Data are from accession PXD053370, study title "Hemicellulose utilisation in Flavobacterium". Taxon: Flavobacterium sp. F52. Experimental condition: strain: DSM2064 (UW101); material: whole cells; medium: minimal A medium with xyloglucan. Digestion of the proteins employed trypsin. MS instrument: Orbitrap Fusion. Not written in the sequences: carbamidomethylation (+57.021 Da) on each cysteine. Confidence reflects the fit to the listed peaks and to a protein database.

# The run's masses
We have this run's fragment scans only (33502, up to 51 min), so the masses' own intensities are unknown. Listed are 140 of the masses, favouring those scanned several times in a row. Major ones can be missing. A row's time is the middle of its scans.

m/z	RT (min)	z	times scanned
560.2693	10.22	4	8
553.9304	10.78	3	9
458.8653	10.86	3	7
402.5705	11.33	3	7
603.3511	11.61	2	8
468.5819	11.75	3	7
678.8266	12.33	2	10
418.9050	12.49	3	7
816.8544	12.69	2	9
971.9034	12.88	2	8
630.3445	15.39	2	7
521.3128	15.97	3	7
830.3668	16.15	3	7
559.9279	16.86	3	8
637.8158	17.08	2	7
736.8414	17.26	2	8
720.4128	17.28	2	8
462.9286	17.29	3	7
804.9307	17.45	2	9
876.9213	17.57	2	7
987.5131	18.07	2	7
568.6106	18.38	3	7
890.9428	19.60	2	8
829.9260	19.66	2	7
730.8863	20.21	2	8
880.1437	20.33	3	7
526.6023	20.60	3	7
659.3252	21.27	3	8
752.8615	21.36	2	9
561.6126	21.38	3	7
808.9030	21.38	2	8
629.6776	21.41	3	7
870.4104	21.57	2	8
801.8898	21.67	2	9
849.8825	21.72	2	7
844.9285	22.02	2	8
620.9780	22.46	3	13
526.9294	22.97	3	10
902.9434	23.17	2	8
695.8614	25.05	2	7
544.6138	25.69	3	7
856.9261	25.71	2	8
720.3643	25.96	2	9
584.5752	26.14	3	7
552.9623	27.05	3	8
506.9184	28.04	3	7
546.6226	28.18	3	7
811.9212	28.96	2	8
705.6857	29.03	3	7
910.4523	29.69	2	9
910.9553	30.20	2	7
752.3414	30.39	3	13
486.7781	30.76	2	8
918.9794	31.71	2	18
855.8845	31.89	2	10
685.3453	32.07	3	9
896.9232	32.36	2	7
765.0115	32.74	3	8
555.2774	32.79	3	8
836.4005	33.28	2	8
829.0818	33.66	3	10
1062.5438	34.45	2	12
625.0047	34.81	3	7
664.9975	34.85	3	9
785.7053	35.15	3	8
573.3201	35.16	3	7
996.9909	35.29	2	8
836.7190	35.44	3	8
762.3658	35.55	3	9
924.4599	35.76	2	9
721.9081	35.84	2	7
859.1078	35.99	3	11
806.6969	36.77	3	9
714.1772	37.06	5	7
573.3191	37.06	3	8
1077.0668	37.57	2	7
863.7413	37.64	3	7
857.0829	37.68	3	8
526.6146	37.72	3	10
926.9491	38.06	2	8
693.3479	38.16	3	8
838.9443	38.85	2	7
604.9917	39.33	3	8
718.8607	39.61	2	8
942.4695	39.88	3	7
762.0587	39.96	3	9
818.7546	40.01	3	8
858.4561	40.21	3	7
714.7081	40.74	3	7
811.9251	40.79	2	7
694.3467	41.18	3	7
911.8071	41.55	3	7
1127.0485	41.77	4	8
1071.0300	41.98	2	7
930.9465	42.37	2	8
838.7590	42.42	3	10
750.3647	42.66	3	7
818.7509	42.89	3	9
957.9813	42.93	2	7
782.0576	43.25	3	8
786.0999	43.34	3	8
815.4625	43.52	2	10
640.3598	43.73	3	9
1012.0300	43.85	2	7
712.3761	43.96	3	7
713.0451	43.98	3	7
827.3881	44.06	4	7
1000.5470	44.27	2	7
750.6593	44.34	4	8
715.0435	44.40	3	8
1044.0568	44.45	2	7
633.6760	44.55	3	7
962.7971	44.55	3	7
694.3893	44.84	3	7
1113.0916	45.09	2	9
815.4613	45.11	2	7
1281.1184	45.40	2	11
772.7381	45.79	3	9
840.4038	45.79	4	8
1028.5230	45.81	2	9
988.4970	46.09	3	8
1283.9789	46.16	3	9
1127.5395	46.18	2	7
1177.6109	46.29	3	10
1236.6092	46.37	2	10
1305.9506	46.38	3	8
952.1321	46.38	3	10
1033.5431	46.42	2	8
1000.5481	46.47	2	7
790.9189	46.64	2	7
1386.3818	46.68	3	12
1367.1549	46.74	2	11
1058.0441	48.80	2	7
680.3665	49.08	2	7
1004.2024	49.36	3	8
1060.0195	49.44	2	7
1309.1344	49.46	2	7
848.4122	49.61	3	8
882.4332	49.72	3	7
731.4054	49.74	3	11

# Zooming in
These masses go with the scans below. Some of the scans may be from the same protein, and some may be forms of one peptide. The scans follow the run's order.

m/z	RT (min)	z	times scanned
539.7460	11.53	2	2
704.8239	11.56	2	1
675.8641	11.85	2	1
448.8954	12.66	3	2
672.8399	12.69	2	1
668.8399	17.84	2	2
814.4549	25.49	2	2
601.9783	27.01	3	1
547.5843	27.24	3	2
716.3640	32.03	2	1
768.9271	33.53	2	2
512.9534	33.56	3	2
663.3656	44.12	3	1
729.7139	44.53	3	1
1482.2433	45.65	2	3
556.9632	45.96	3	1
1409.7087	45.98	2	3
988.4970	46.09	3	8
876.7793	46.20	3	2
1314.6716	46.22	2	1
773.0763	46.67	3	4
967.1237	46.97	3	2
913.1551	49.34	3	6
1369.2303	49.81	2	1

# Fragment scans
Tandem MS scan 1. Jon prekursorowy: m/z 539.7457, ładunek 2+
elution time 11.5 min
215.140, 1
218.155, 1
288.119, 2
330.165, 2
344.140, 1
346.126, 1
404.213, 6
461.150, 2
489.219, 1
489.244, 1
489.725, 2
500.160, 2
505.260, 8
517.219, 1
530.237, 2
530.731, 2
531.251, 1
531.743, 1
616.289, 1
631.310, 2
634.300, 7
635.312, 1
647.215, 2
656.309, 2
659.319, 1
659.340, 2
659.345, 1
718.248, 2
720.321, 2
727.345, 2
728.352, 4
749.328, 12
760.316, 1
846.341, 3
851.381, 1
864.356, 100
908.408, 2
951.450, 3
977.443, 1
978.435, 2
Hits: {"TIDDETGEAK": "99%"}
Marked peaks:
b2	215.140
int. ETG	288.119
b3	330.165
int. DET	346.126
y4	404.213
int. DDET	461.150
y9++	489.219
y5	505.260
y6-H2O	616.289
y6	634.300
y7	749.328
y8-H2O	846.341
y8	864.356
y9	977.443

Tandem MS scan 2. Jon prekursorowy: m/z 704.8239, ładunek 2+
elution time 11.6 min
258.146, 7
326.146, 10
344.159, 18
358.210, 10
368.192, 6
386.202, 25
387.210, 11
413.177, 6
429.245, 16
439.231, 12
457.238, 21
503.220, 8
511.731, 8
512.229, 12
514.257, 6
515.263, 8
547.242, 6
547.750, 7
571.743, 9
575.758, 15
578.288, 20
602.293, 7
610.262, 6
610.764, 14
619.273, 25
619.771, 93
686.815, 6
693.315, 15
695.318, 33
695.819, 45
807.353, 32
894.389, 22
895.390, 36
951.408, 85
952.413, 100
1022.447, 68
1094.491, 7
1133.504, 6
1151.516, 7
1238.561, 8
Hits: {"GLSGAAGSNDGGTSTR selected as M+1": "90%"}
Marked peaks:
b3	258.146
a5	358.210
b5-H2O	368.192
b5	386.202
a6	429.245
b6-H2O	439.231
b6	457.238
y11-NH3++	503.220
y11++	511.731
y11++ isotope	512.229
b7	514.257
b7 isotope	515.263
y12++	547.242
y13++	575.758
y6	578.288
y14-H2O++	610.262
y14-NH3++	610.764
y14++	619.273
y14++ isotope	619.771
y7	693.315
parent-H2O++	695.318
parent-NH3++	695.819
y8	807.353
y9	894.389
y9 isotope	895.390
y10	951.408
y10 isotope	952.413
y11	1022.447

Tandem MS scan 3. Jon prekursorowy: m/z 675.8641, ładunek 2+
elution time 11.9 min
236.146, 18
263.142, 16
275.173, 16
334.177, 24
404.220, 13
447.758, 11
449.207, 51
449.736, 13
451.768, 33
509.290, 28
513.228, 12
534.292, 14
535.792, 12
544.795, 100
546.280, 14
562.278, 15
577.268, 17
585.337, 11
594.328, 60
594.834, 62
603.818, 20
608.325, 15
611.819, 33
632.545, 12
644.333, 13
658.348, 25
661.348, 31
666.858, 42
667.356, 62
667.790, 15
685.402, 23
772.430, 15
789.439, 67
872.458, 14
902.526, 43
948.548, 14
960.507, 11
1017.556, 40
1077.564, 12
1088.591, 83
Hits: {"YVADIKKEEQK": "99%"}
Marked peaks:
b2	263.142
y2	275.173
b3	334.177
y3	404.220
b4	449.207
y7++	451.768
y8++	509.290
a5	534.292
y9-H2O++	535.792
y9++	544.795
b5	562.278
y10-H2O++	585.337
y10++	594.328
y10++ isotope	594.834
y5-NH3	644.333
y5	661.348
parent-H2O++	666.858
parent-NH3++	667.356
y6-NH3	772.430
y6	789.439
y7	902.526
y8	1017.556
y9	1088.591

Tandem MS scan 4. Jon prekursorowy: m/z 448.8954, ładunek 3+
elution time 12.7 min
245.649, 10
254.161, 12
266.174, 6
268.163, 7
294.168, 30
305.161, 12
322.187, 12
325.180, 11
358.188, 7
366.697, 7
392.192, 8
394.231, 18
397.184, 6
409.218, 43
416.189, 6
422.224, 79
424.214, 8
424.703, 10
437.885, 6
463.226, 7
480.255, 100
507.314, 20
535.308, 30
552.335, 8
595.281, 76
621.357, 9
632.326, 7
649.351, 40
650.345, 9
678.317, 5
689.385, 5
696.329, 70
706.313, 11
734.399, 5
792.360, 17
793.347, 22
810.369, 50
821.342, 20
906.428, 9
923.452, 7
Hits: {"RHQLNTDASFR": "99%"}
Marked peaks:
a2	266.174
b2	294.168
y2-NH3	305.161
y2	322.187
b5++	325.180
b6-H2O++	366.697
y3-NH3	392.192
a3	394.231
y3	409.218
b3	422.224
b7-H2O++	424.214
b7-NH3++	424.703
y4-NH3	463.226
y4	480.255
a4	507.314
b4	535.308
y5	595.281
a5	621.357
b5-NH3	632.326
b5	649.351
y6-H2O	678.317
y6	696.329
y7-H2O	792.360
y7-NH3	793.347
y7	810.369
y8-NH3	906.428
y8	923.452

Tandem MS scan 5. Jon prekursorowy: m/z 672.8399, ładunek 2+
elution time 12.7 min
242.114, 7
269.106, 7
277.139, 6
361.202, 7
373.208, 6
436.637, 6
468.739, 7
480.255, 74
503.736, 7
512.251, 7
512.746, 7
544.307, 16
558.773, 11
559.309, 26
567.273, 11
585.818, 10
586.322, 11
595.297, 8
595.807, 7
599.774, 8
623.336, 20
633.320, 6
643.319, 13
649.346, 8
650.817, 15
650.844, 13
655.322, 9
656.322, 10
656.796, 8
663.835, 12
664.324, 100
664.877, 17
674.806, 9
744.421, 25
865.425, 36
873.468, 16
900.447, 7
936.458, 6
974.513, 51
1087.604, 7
Hits: {"RHQLNTDASFR": "90%"}
Marked peaks:
b2-NH3	277.139
b8++	468.739
y4	480.255
b9-NH3++	503.736
b9++	512.251
b5	649.346
parent-H2O++	663.835
parent-NH3++	664.324
b7	865.425
b8	936.458

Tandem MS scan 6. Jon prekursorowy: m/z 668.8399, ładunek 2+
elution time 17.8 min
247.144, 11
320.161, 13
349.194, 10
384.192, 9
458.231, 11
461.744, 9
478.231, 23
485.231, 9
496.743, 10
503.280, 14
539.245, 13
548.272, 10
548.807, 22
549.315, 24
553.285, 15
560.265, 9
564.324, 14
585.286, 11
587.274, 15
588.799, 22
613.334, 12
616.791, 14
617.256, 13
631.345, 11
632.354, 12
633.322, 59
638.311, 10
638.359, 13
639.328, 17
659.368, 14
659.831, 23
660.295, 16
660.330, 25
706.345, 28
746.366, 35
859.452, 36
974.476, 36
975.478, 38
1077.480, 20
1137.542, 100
Hits: {"AKYDLDQNEIK": "99%"}
Marked peaks:
b4	478.231
int. QNEI	485.231
y4	503.280
b9++	539.245
y9-H2O++	560.265
b10-NH3++	587.274
y5-H2O	613.334
y5	631.345
y10++	633.322
parent-H2O++	659.831
parent-NH3++	660.330
b6	706.345
y6	746.366
y7	859.452
y8	974.476
y8 isotope	975.478
b9	1077.480
y9	1137.542

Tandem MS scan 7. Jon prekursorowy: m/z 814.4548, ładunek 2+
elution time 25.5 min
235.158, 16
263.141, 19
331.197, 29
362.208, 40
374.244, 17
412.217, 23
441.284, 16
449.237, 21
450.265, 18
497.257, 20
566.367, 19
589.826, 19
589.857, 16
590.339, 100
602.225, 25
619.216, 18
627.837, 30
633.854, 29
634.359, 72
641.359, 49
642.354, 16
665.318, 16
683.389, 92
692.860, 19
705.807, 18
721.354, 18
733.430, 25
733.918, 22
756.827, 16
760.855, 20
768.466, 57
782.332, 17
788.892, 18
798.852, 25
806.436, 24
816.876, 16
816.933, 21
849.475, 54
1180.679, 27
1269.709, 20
Hits: {"YVVSPEGKPLGGLPSK": "90%"}
Marked peaks:
b2	263.141
y3	331.197
b3	362.208
int. PEGK	412.217
b4	449.237
y12++	590.339
y13++	633.854
y14++	683.389
y8	768.466

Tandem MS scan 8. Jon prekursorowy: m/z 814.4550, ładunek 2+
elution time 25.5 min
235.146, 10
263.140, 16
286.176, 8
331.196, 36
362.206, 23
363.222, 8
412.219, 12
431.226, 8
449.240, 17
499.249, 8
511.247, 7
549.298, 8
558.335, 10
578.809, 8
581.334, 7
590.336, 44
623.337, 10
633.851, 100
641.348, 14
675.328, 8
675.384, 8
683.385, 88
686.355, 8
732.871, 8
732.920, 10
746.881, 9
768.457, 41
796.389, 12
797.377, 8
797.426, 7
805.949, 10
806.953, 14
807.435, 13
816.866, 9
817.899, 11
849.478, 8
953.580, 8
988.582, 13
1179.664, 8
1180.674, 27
The same precursor as scan 7 and at about the same time. Recurring here: that scan's b2, b3, b4, y3, y8, y12++, y13++ and y14++.
Hits: {"YVVSPEGKPLGGLPSK": "99%"}
Marked peaks:
a2	235.146
b2	263.140
int. VVS	286.176
y3	331.196
b3	362.206
int. PEGK	412.219
b4-H2O	431.226
b4	449.240
y12-H2O++	581.334
y12++	590.336
y13++	633.851
b6	675.328
y14++	683.385
y15++	732.920
y8	768.457
parent-NH3++	805.949
y10	953.580
y12	1179.664

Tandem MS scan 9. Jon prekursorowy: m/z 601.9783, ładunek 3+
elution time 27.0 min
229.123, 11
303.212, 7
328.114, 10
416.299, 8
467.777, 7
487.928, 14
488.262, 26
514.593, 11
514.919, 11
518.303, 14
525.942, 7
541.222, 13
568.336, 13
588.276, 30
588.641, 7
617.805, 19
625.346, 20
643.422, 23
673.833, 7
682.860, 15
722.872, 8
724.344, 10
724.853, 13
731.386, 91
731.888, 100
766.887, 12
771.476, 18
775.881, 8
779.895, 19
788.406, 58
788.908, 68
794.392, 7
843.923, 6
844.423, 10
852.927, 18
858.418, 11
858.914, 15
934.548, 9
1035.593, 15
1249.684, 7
Hits: {"VENPDDVTYQNIIKR": "99%"}
Marked peaks:
y2	303.212
int. PDD	328.114
y3	416.299
y7++	467.777
y12+++	487.928
y8++	518.303
y13+++	525.942
y10++	625.346
y5	643.422
y11++	682.860
y12-NH3++	722.872
y12++	731.386
y12++ isotope	731.888
y6	771.476
y13-NH3++	779.895
y13++	788.406
y13++ isotope	788.908
y14-H2O++	843.923
y14-NH3++	844.423
y14++	852.927
y7	934.548
y8	1035.593
y10	1249.684

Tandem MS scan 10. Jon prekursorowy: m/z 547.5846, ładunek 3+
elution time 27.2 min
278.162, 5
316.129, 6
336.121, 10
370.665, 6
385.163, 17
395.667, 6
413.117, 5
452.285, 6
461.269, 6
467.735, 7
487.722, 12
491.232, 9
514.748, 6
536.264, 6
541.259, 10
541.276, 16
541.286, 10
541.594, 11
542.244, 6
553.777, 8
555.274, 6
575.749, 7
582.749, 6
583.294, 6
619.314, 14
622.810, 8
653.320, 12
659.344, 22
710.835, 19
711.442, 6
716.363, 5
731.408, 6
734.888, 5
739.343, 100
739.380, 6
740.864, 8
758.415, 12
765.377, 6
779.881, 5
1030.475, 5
Hits: {"YGDAEDKFYYIEK": "90%"}
Marked peaks:
b3	336.121
parent-H2O+++	541.594
y10++	653.320
y11++	710.835
y12++	739.343

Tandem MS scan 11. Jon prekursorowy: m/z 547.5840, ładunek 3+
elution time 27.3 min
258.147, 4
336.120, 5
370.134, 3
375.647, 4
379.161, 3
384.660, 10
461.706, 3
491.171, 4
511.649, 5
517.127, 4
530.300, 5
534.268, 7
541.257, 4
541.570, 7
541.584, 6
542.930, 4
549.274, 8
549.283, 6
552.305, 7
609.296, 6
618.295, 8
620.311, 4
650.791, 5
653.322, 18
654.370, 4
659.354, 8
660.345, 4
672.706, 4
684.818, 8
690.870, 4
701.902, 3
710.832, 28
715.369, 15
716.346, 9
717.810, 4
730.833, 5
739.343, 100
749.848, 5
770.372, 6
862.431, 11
The same precursor as scan 10 and at about the same time. Recurring here: scan 10's b3, y10++, y11++ and y12++.
Hits: {"YGDAEDKFYYIEK": "99%"}
Marked peaks:
y2-H2O	258.147
b3	336.120
parent-H2O+++	541.584
y4	552.305
y9-NH3++	609.296
y10++	653.322
y11++	710.832
y5	715.369
y12-NH3++	730.833
y12++	739.343
y6	862.431

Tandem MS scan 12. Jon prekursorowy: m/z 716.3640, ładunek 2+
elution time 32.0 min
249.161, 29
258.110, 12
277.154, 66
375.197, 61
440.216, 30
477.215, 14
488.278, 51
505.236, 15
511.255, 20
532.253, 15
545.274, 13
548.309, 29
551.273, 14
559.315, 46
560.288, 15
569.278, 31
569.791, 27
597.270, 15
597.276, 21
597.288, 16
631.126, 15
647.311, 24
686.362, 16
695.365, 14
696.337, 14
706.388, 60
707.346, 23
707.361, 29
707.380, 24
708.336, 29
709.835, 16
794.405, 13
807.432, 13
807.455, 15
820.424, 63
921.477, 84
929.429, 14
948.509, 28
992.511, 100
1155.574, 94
Hits: {"YLYATNFAINNK": "99%"}
Marked peaks:
a2	249.161
b2	277.154
y3	375.197
b3	440.216
y4	488.278
b4	511.255
y5	559.315
y10-H2O++	569.278
y6	706.388
parent-H2O++	707.361
b6-H2O	708.336
y7	820.424
y8	921.477
y9	992.511
y10	1155.574

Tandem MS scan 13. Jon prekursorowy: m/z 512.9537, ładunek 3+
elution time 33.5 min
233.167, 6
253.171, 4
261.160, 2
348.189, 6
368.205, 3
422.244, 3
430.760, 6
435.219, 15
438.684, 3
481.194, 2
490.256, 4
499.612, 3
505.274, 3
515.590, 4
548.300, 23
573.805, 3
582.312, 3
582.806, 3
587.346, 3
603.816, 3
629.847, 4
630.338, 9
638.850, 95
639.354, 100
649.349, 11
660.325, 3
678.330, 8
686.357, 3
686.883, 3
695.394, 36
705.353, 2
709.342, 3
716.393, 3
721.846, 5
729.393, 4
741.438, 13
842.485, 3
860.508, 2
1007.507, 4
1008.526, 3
Hits: {"FIIRPNFTLSSNK": "99%"}
Marked peaks:
a2	233.167
b2	261.160
y3	348.189
int. RPN	368.205
y4	435.219
y5	548.300
y10-NH3++	573.805
y10++	582.312
b11-H2O++	629.847
b11-NH3++	630.338
b11++	638.850
b11++ isotope	639.354
y6	649.349
b12-H2O++	686.883
y12++	695.394
b6	741.438
y9	1007.507

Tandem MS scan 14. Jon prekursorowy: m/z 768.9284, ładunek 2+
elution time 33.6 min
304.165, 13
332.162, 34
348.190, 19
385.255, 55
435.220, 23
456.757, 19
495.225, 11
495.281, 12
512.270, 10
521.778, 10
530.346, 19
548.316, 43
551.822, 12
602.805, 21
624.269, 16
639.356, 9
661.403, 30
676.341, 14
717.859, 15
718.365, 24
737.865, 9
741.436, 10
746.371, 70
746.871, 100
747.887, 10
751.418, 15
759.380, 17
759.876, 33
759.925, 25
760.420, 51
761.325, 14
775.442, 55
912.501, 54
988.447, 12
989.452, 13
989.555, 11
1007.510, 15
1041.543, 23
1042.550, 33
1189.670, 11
The same neutral mass as scan 13, at another charge and at about the same time. The peaks in common include scan 13's b6, y3, y4 and y9.
Hits: {"FIIRPNFTLSSNK": "90%"}
Marked peaks:
y3	348.190
y4	435.220
b8++	495.281
b4	530.346
b9++	551.822
b6	741.436
parent-H2O++	759.925
parent-NH3++	760.420
b8	989.555
y9	1007.510
b10	1189.670

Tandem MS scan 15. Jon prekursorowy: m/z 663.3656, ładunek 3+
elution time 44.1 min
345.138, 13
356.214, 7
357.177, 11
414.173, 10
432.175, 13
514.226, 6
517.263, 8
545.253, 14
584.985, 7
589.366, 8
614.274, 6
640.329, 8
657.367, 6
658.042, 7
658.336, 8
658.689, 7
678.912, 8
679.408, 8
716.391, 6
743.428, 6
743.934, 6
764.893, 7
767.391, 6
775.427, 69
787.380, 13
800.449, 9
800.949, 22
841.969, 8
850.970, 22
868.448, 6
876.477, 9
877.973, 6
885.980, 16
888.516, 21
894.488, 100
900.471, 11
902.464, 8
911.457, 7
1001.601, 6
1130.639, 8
Hits: {"SLSTNELIELLGESLNKK": "99%"}
Marked peaks:
int. TNE	345.138
int. ELI	356.214
int. NEL	357.177
int. STNE	432.175
y5	589.366
b6-H2O	614.274
parent-H2O+++	657.367
y12++	678.912
y12++ isotope	679.408
y13++	743.428
y13++ isotope	743.934
y7	775.427
y14++	800.449
y15-H2O++	841.969
y15++	850.970
y16-NH3++	885.980
y8	888.516
y16++	894.488
y9	1001.601
y10	1130.639

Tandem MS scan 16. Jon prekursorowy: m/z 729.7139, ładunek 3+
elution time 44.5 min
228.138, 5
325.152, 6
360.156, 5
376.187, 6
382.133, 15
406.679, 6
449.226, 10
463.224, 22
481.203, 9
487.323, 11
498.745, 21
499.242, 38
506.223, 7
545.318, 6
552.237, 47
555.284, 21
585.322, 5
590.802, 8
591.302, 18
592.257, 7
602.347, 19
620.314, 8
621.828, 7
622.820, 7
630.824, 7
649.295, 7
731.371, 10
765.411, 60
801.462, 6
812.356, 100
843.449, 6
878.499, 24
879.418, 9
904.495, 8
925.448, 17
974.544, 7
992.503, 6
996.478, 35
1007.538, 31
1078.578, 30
Hits: {"DHEVAPYIALAEIYDINLK": "99%"}
Marked peaks:
b6++	325.152
b3	382.133
b7++	406.679
b8++	463.224
b4	481.203
y4	487.323
b9++	498.745
int. YDIN	506.223
b5	552.237
b10++	555.284
y5-NH3	585.322
b11++	590.802
y5	602.347
b6	649.295
y6	765.411
b7	812.356
y7	878.499
b8	925.448
b9	996.478
y8	1007.538
y9	1078.578

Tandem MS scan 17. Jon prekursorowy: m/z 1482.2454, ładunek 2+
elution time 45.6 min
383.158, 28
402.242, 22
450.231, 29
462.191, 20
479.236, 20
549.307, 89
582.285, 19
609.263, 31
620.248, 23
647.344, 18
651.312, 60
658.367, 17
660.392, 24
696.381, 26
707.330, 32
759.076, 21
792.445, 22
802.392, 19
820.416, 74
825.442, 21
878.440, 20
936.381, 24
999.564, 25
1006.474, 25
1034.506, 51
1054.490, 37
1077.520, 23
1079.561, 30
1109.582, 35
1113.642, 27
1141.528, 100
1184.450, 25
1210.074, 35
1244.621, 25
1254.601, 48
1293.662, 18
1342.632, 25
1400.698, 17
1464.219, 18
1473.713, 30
Hits: {"YTNVTAGIGEAYTGVVLLSNDEFFLNR": "90%"}
Marked peaks:
y3	402.242
y4	549.307
y5	696.381
b7	707.330
b8-H2O	802.392
b8	820.416
b10	1006.474
y8	1054.490
b11	1077.520
y9	1141.528
y10	1254.601
y26++	1400.698
parent-NH3++	1473.713

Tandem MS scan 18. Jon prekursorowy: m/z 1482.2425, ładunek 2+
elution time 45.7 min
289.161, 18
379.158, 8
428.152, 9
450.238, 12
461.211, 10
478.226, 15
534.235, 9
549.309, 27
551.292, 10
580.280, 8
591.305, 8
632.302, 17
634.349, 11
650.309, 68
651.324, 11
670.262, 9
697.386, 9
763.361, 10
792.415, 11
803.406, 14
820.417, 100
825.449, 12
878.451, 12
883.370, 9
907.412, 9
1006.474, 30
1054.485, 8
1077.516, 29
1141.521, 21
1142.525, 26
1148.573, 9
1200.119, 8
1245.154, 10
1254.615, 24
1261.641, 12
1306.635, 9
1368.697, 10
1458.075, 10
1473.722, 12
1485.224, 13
The same precursor as scan 17 and at about the same time. Shared peaks include scan 17's b8, b10, b11, y4, y8 and y9.
Hits: {"YTNVTAGIGEAYTGVVLLSNDEFFLNR": "90%"}
Marked peaks:
y2	289.161
b3	379.158
b4	478.226
y4	549.309
b6-H2O	632.302
b6	650.309
a8	792.415
y14-NH3++	803.406
b8	820.417
b10	1006.474
y8	1054.485
b11	1077.516
y9	1141.521
y9 isotope	1142.525
y21-H2O++	1148.573
parent-NH3++	1473.722

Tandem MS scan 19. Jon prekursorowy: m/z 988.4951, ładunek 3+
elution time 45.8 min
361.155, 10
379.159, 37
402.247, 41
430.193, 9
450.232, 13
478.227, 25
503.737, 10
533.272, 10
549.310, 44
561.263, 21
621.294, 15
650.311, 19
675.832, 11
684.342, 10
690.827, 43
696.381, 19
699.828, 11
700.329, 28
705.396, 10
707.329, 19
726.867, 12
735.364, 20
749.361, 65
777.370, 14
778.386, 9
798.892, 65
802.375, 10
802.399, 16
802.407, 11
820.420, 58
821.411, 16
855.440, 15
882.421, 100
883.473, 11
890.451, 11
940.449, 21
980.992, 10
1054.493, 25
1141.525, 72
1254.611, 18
The same neutral mass as scan 18, at another charge and at about the same time. Shared peaks include that scan's b3, b4, b6, b8, y4, y8 and y9.
Hits: {"YTNVTAGIGEAYTGVVLLSNDEFFLNR": "99%"}
Marked peaks:
b3-H2O	361.155
b3	379.159
y3	402.247
int. LSND	430.193
a4	450.232
b4	478.227
y4	549.310
b5-H2O	561.263
b6	650.311
y11-NH3++	675.832
y11++	684.342
y5	696.381
b7	707.329
b8-H2O	802.407
b8	820.420
y7	940.449
y8	1054.493
y9	1141.525
y10	1254.611

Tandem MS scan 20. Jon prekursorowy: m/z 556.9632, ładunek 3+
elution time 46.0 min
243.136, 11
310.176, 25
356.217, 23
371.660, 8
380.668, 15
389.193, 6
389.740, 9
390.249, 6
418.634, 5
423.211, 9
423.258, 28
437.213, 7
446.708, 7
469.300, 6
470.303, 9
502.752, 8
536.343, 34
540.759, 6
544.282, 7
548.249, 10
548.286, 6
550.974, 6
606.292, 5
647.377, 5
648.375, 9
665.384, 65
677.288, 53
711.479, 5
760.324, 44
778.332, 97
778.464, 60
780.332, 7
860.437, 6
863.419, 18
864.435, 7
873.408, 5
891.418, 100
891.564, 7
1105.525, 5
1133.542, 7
Hits: {"DRFEETLLELLKY": "99%"}
Marked peaks:
y2	310.176
int. LLE	356.217
b6-H2O++	380.668
y6++	389.740
y3	423.258
b7-H2O++	437.213
int. LLEL	469.300
b8++	502.752
y4	536.343
b4	548.249
y5-H2O	647.377
y5	665.384
b5	677.288
b6-H2O	760.324
b6	778.332
y6	778.464
a7	863.419
b7-H2O	873.408
b7	891.418
y7	891.564
b9	1133.542

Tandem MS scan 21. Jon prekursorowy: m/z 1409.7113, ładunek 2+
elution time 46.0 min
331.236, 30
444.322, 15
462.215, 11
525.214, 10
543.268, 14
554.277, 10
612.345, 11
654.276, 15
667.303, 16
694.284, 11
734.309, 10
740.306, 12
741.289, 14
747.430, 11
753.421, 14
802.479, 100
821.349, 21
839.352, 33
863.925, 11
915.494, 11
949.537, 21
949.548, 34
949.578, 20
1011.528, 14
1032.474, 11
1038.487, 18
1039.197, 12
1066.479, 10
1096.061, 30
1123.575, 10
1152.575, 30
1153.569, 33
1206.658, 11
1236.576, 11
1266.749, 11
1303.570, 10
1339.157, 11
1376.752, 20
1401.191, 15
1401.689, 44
Hits: {"EFFNDSVNLYNVGIQEFPNFILAK": "90%"}
Marked peaks:
y3	331.236
y4	444.322
y7	802.479
b7-H2O	821.349
b7	839.352
y8	949.548
a9	1038.487
b9	1066.479
y10	1206.658
y12	1376.752
parent-NH3++	1401.191
parent-NH3++ isotope	1401.689

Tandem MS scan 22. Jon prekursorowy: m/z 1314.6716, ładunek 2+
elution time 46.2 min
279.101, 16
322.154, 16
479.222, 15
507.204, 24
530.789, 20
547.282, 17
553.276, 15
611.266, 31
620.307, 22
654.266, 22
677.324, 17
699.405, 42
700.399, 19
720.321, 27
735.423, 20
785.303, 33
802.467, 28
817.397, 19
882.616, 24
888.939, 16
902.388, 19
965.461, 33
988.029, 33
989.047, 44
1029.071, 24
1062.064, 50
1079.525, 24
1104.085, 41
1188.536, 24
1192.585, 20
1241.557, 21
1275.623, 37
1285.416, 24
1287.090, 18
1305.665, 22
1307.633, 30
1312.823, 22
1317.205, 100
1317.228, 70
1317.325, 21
Hits: {"DYVEFPSQLLEHWLATPEVLNK": "90%"}
Marked peaks:
b2	279.101
b4	507.204
b5	654.266
y6	699.405
b16++	965.461
y17++	988.029
b9	1079.525
b10	1192.585
parent-H2O++	1305.665

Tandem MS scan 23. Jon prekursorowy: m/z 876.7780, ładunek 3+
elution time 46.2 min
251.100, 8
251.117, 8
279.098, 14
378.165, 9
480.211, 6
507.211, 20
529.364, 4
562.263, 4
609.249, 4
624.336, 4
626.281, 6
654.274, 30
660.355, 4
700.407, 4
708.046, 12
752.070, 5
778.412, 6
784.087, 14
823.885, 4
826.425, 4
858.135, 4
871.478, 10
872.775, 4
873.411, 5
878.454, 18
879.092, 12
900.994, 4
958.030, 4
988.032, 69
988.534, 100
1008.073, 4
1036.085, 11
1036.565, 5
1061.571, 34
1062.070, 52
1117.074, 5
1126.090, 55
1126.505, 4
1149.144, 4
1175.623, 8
Same neutral mass as scan 22, at another charge and at about the same time. The peaks in common include scan 22's b2, b4, b5 and y17++.
Hits: {"DYVEFPSQLLEHWLATPEVLNK": "60%"}
Marked peaks:
a2	251.100
b2	279.098
b3	378.165
b4	507.211
a5	626.281
b5	654.274
y20+++	784.087
y8	871.478
y17++	988.032
y17++ isotope	988.534
y18++	1061.571
y18++ isotope	1062.070
y19-H2O++	1117.074
y19++	1126.090
y20++	1175.623

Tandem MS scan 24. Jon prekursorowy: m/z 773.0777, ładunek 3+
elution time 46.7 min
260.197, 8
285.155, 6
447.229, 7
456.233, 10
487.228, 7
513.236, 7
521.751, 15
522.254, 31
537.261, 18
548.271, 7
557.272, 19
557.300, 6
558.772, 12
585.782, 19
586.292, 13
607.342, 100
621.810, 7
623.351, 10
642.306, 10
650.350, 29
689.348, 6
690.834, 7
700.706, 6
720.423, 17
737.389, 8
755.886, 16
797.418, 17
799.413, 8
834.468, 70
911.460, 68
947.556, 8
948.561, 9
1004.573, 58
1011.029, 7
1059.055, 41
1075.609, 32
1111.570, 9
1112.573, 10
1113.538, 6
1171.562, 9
Hits: {"TVPPLNDLFNMAGLNLPSYLK": "99%"}
Marked peaks:
y2	260.197
int. GLN	285.155
int. PPLND	537.261
y5	607.342
int. PPLNDL	650.350
y6	720.423
b7	737.389
y7	834.468
y8	947.556
y8 isotope	948.561
y9	1004.573
y19++	1059.055
y10	1075.609
b10	1111.570
b10 isotope	1112.573

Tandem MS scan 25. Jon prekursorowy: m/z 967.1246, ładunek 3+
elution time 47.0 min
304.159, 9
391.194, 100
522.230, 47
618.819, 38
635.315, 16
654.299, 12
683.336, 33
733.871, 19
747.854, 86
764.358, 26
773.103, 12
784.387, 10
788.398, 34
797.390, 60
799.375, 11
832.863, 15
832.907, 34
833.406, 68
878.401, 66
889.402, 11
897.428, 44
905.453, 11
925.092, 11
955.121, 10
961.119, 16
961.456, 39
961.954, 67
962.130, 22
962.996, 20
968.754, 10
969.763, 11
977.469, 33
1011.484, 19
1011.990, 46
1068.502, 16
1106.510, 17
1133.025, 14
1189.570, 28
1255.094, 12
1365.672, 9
Hits: no reliable match

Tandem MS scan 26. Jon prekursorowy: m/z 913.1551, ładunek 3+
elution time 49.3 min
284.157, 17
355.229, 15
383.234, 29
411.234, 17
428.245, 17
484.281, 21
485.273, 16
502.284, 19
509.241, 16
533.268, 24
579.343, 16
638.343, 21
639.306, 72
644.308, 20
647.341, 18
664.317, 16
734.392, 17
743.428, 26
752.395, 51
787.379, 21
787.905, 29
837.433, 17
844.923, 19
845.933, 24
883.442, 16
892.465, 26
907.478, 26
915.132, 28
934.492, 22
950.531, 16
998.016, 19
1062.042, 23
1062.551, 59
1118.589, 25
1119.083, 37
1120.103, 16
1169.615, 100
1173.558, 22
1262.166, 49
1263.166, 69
Hits: {"TISVTLQEETSELKEVVVIGYGSQK": "90%"}
Marked peaks:
b3-H2O	284.157
b4-H2O	383.234
b5-H2O	484.281
b5	502.284
y6	639.306
y7-H2O	734.392
b7	743.428
y7	752.395
b15++	844.923
parent-NH3+++	907.478
y9	950.531
y18++	998.016
y19++	1062.042
y20++	1118.589
y20++ isotope	1119.083
y23++	1262.166

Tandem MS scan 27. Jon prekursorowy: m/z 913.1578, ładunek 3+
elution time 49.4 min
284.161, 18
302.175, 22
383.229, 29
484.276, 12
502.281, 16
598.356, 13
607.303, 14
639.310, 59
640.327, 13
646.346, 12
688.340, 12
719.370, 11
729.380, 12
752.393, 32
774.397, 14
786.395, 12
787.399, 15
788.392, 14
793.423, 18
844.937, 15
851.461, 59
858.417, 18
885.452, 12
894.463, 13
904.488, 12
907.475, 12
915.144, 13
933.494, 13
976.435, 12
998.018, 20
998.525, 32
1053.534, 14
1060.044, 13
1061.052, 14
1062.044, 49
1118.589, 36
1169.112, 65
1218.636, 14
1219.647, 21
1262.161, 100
The same precursor as scan 26 and at about the same time. Shared peaks include that scan's b5, b15++, y6, y7, y18++, y19++, y20++ and y23++.
Hits: {"TISVTLQEETSELKEVVVIGYGSQK": "99%"}
Marked peaks:
b3-H2O	284.161
b3	302.175
b4-H2O	383.229
b5-H2O	484.276
b5	502.281
y6	639.310
y7	752.393
b15++	844.937
y8	851.461
b16-H2O++	885.452
b16++	894.463
parent-NH3+++	907.475
y17++	933.494
y18++	998.018
y18++ isotope	998.525
y19-NH3++	1053.534
y19++	1062.044
y20++	1118.589
y21++	1169.112
y22++	1218.636
y23++	1262.161

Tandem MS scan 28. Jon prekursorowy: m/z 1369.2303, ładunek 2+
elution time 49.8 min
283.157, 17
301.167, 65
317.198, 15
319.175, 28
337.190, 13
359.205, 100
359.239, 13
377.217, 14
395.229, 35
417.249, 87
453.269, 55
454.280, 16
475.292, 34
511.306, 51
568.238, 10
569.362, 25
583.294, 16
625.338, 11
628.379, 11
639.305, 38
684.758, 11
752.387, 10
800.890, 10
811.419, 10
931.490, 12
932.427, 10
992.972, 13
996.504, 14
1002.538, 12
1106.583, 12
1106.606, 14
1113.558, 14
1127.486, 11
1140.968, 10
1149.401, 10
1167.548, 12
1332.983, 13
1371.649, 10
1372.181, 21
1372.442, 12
Hits: {"TISVTLQEETSELKEVVVIGYGSQK": "60%"}
Marked peaks:
y6	639.305
y7	752.387

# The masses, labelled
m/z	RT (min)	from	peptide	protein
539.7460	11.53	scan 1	TIDDETGEAK	DUF2147 domain-containing protein (A0AAC9D3L8)
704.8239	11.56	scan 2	GLSGAAGSNDGGTSTR selected as M+1	-
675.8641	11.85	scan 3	YVADIKKEEQK	Putative lipoprotein (A0A444VSM7)
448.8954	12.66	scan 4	RHQLNTDASFR	-
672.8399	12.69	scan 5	RHQLNTDASFR	-
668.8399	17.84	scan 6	AKYDLDQNEIK	Peptidyl-dipeptidase Dcp (A0ABY0L576)
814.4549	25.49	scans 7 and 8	YVVSPEGKPLGGLPSK	Proton-dependent oligopeptide transporter, POT family (A0ABY0L932)
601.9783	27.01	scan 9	VENPDDVTYQNIIKR	-
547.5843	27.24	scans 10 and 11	YGDAEDKFYYIEK	-
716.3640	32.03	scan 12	YLYATNFAINNK	Putative lipoprotein (A0A444VSM7)
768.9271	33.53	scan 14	FIIRPNFTLSSNK	-
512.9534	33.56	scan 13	FIIRPNFTLSSNK	-
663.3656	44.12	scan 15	SLSTNELIELLGESLNKK	-
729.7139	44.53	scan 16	DHEVAPYIALAEIYDINLK	Putative lipoprotein (A0A444VSM7)
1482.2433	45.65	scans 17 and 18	YTNVTAGIGEAYTGVVLLSNDEFFLNR	-
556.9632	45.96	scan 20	DRFEETLLELLKY	-
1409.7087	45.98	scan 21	EFFNDSVNLYNVGIQEFPNFILAK	-
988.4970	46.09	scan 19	YTNVTAGIGEAYTGVVLLSNDEFFLNR	-
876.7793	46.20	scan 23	DYVEFPSQLLEHWLATPEVLNK (uncertain)	Peptidyl-dipeptidase Dcp (A0ABY0L576), if the peptide is right
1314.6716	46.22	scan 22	DYVEFPSQLLEHWLATPEVLNK	Peptidyl-dipeptidase Dcp (A0ABY0L576)
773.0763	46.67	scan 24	TVPPLNDLFNMAGLNLPSYLK	-
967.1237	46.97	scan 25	unknown	-
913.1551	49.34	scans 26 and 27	TISVTLQEETSELKEVVVIGYGSQK	-
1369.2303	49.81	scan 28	TISVTLQEETSELKEVVVIGYGSQK (uncertain)	-

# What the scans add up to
- Scans 3, 12 and 16: 3 peptides of Putative lipoprotein (NU08_4372, A0A444VSM7, Flavobacterium anhuiense). These scans cover residues 174-204 and 229-239 of its 255 residues.
- Scans 6 and 22: 2 peptides of Peptidyl-dipeptidase Dcp (SAMN02927916_0312, A0ABY0L576, Flavobacterium anhuiense). These scans cover residues 352-362 and 502-523 of its 687 residues. Scan 23 may belong here too.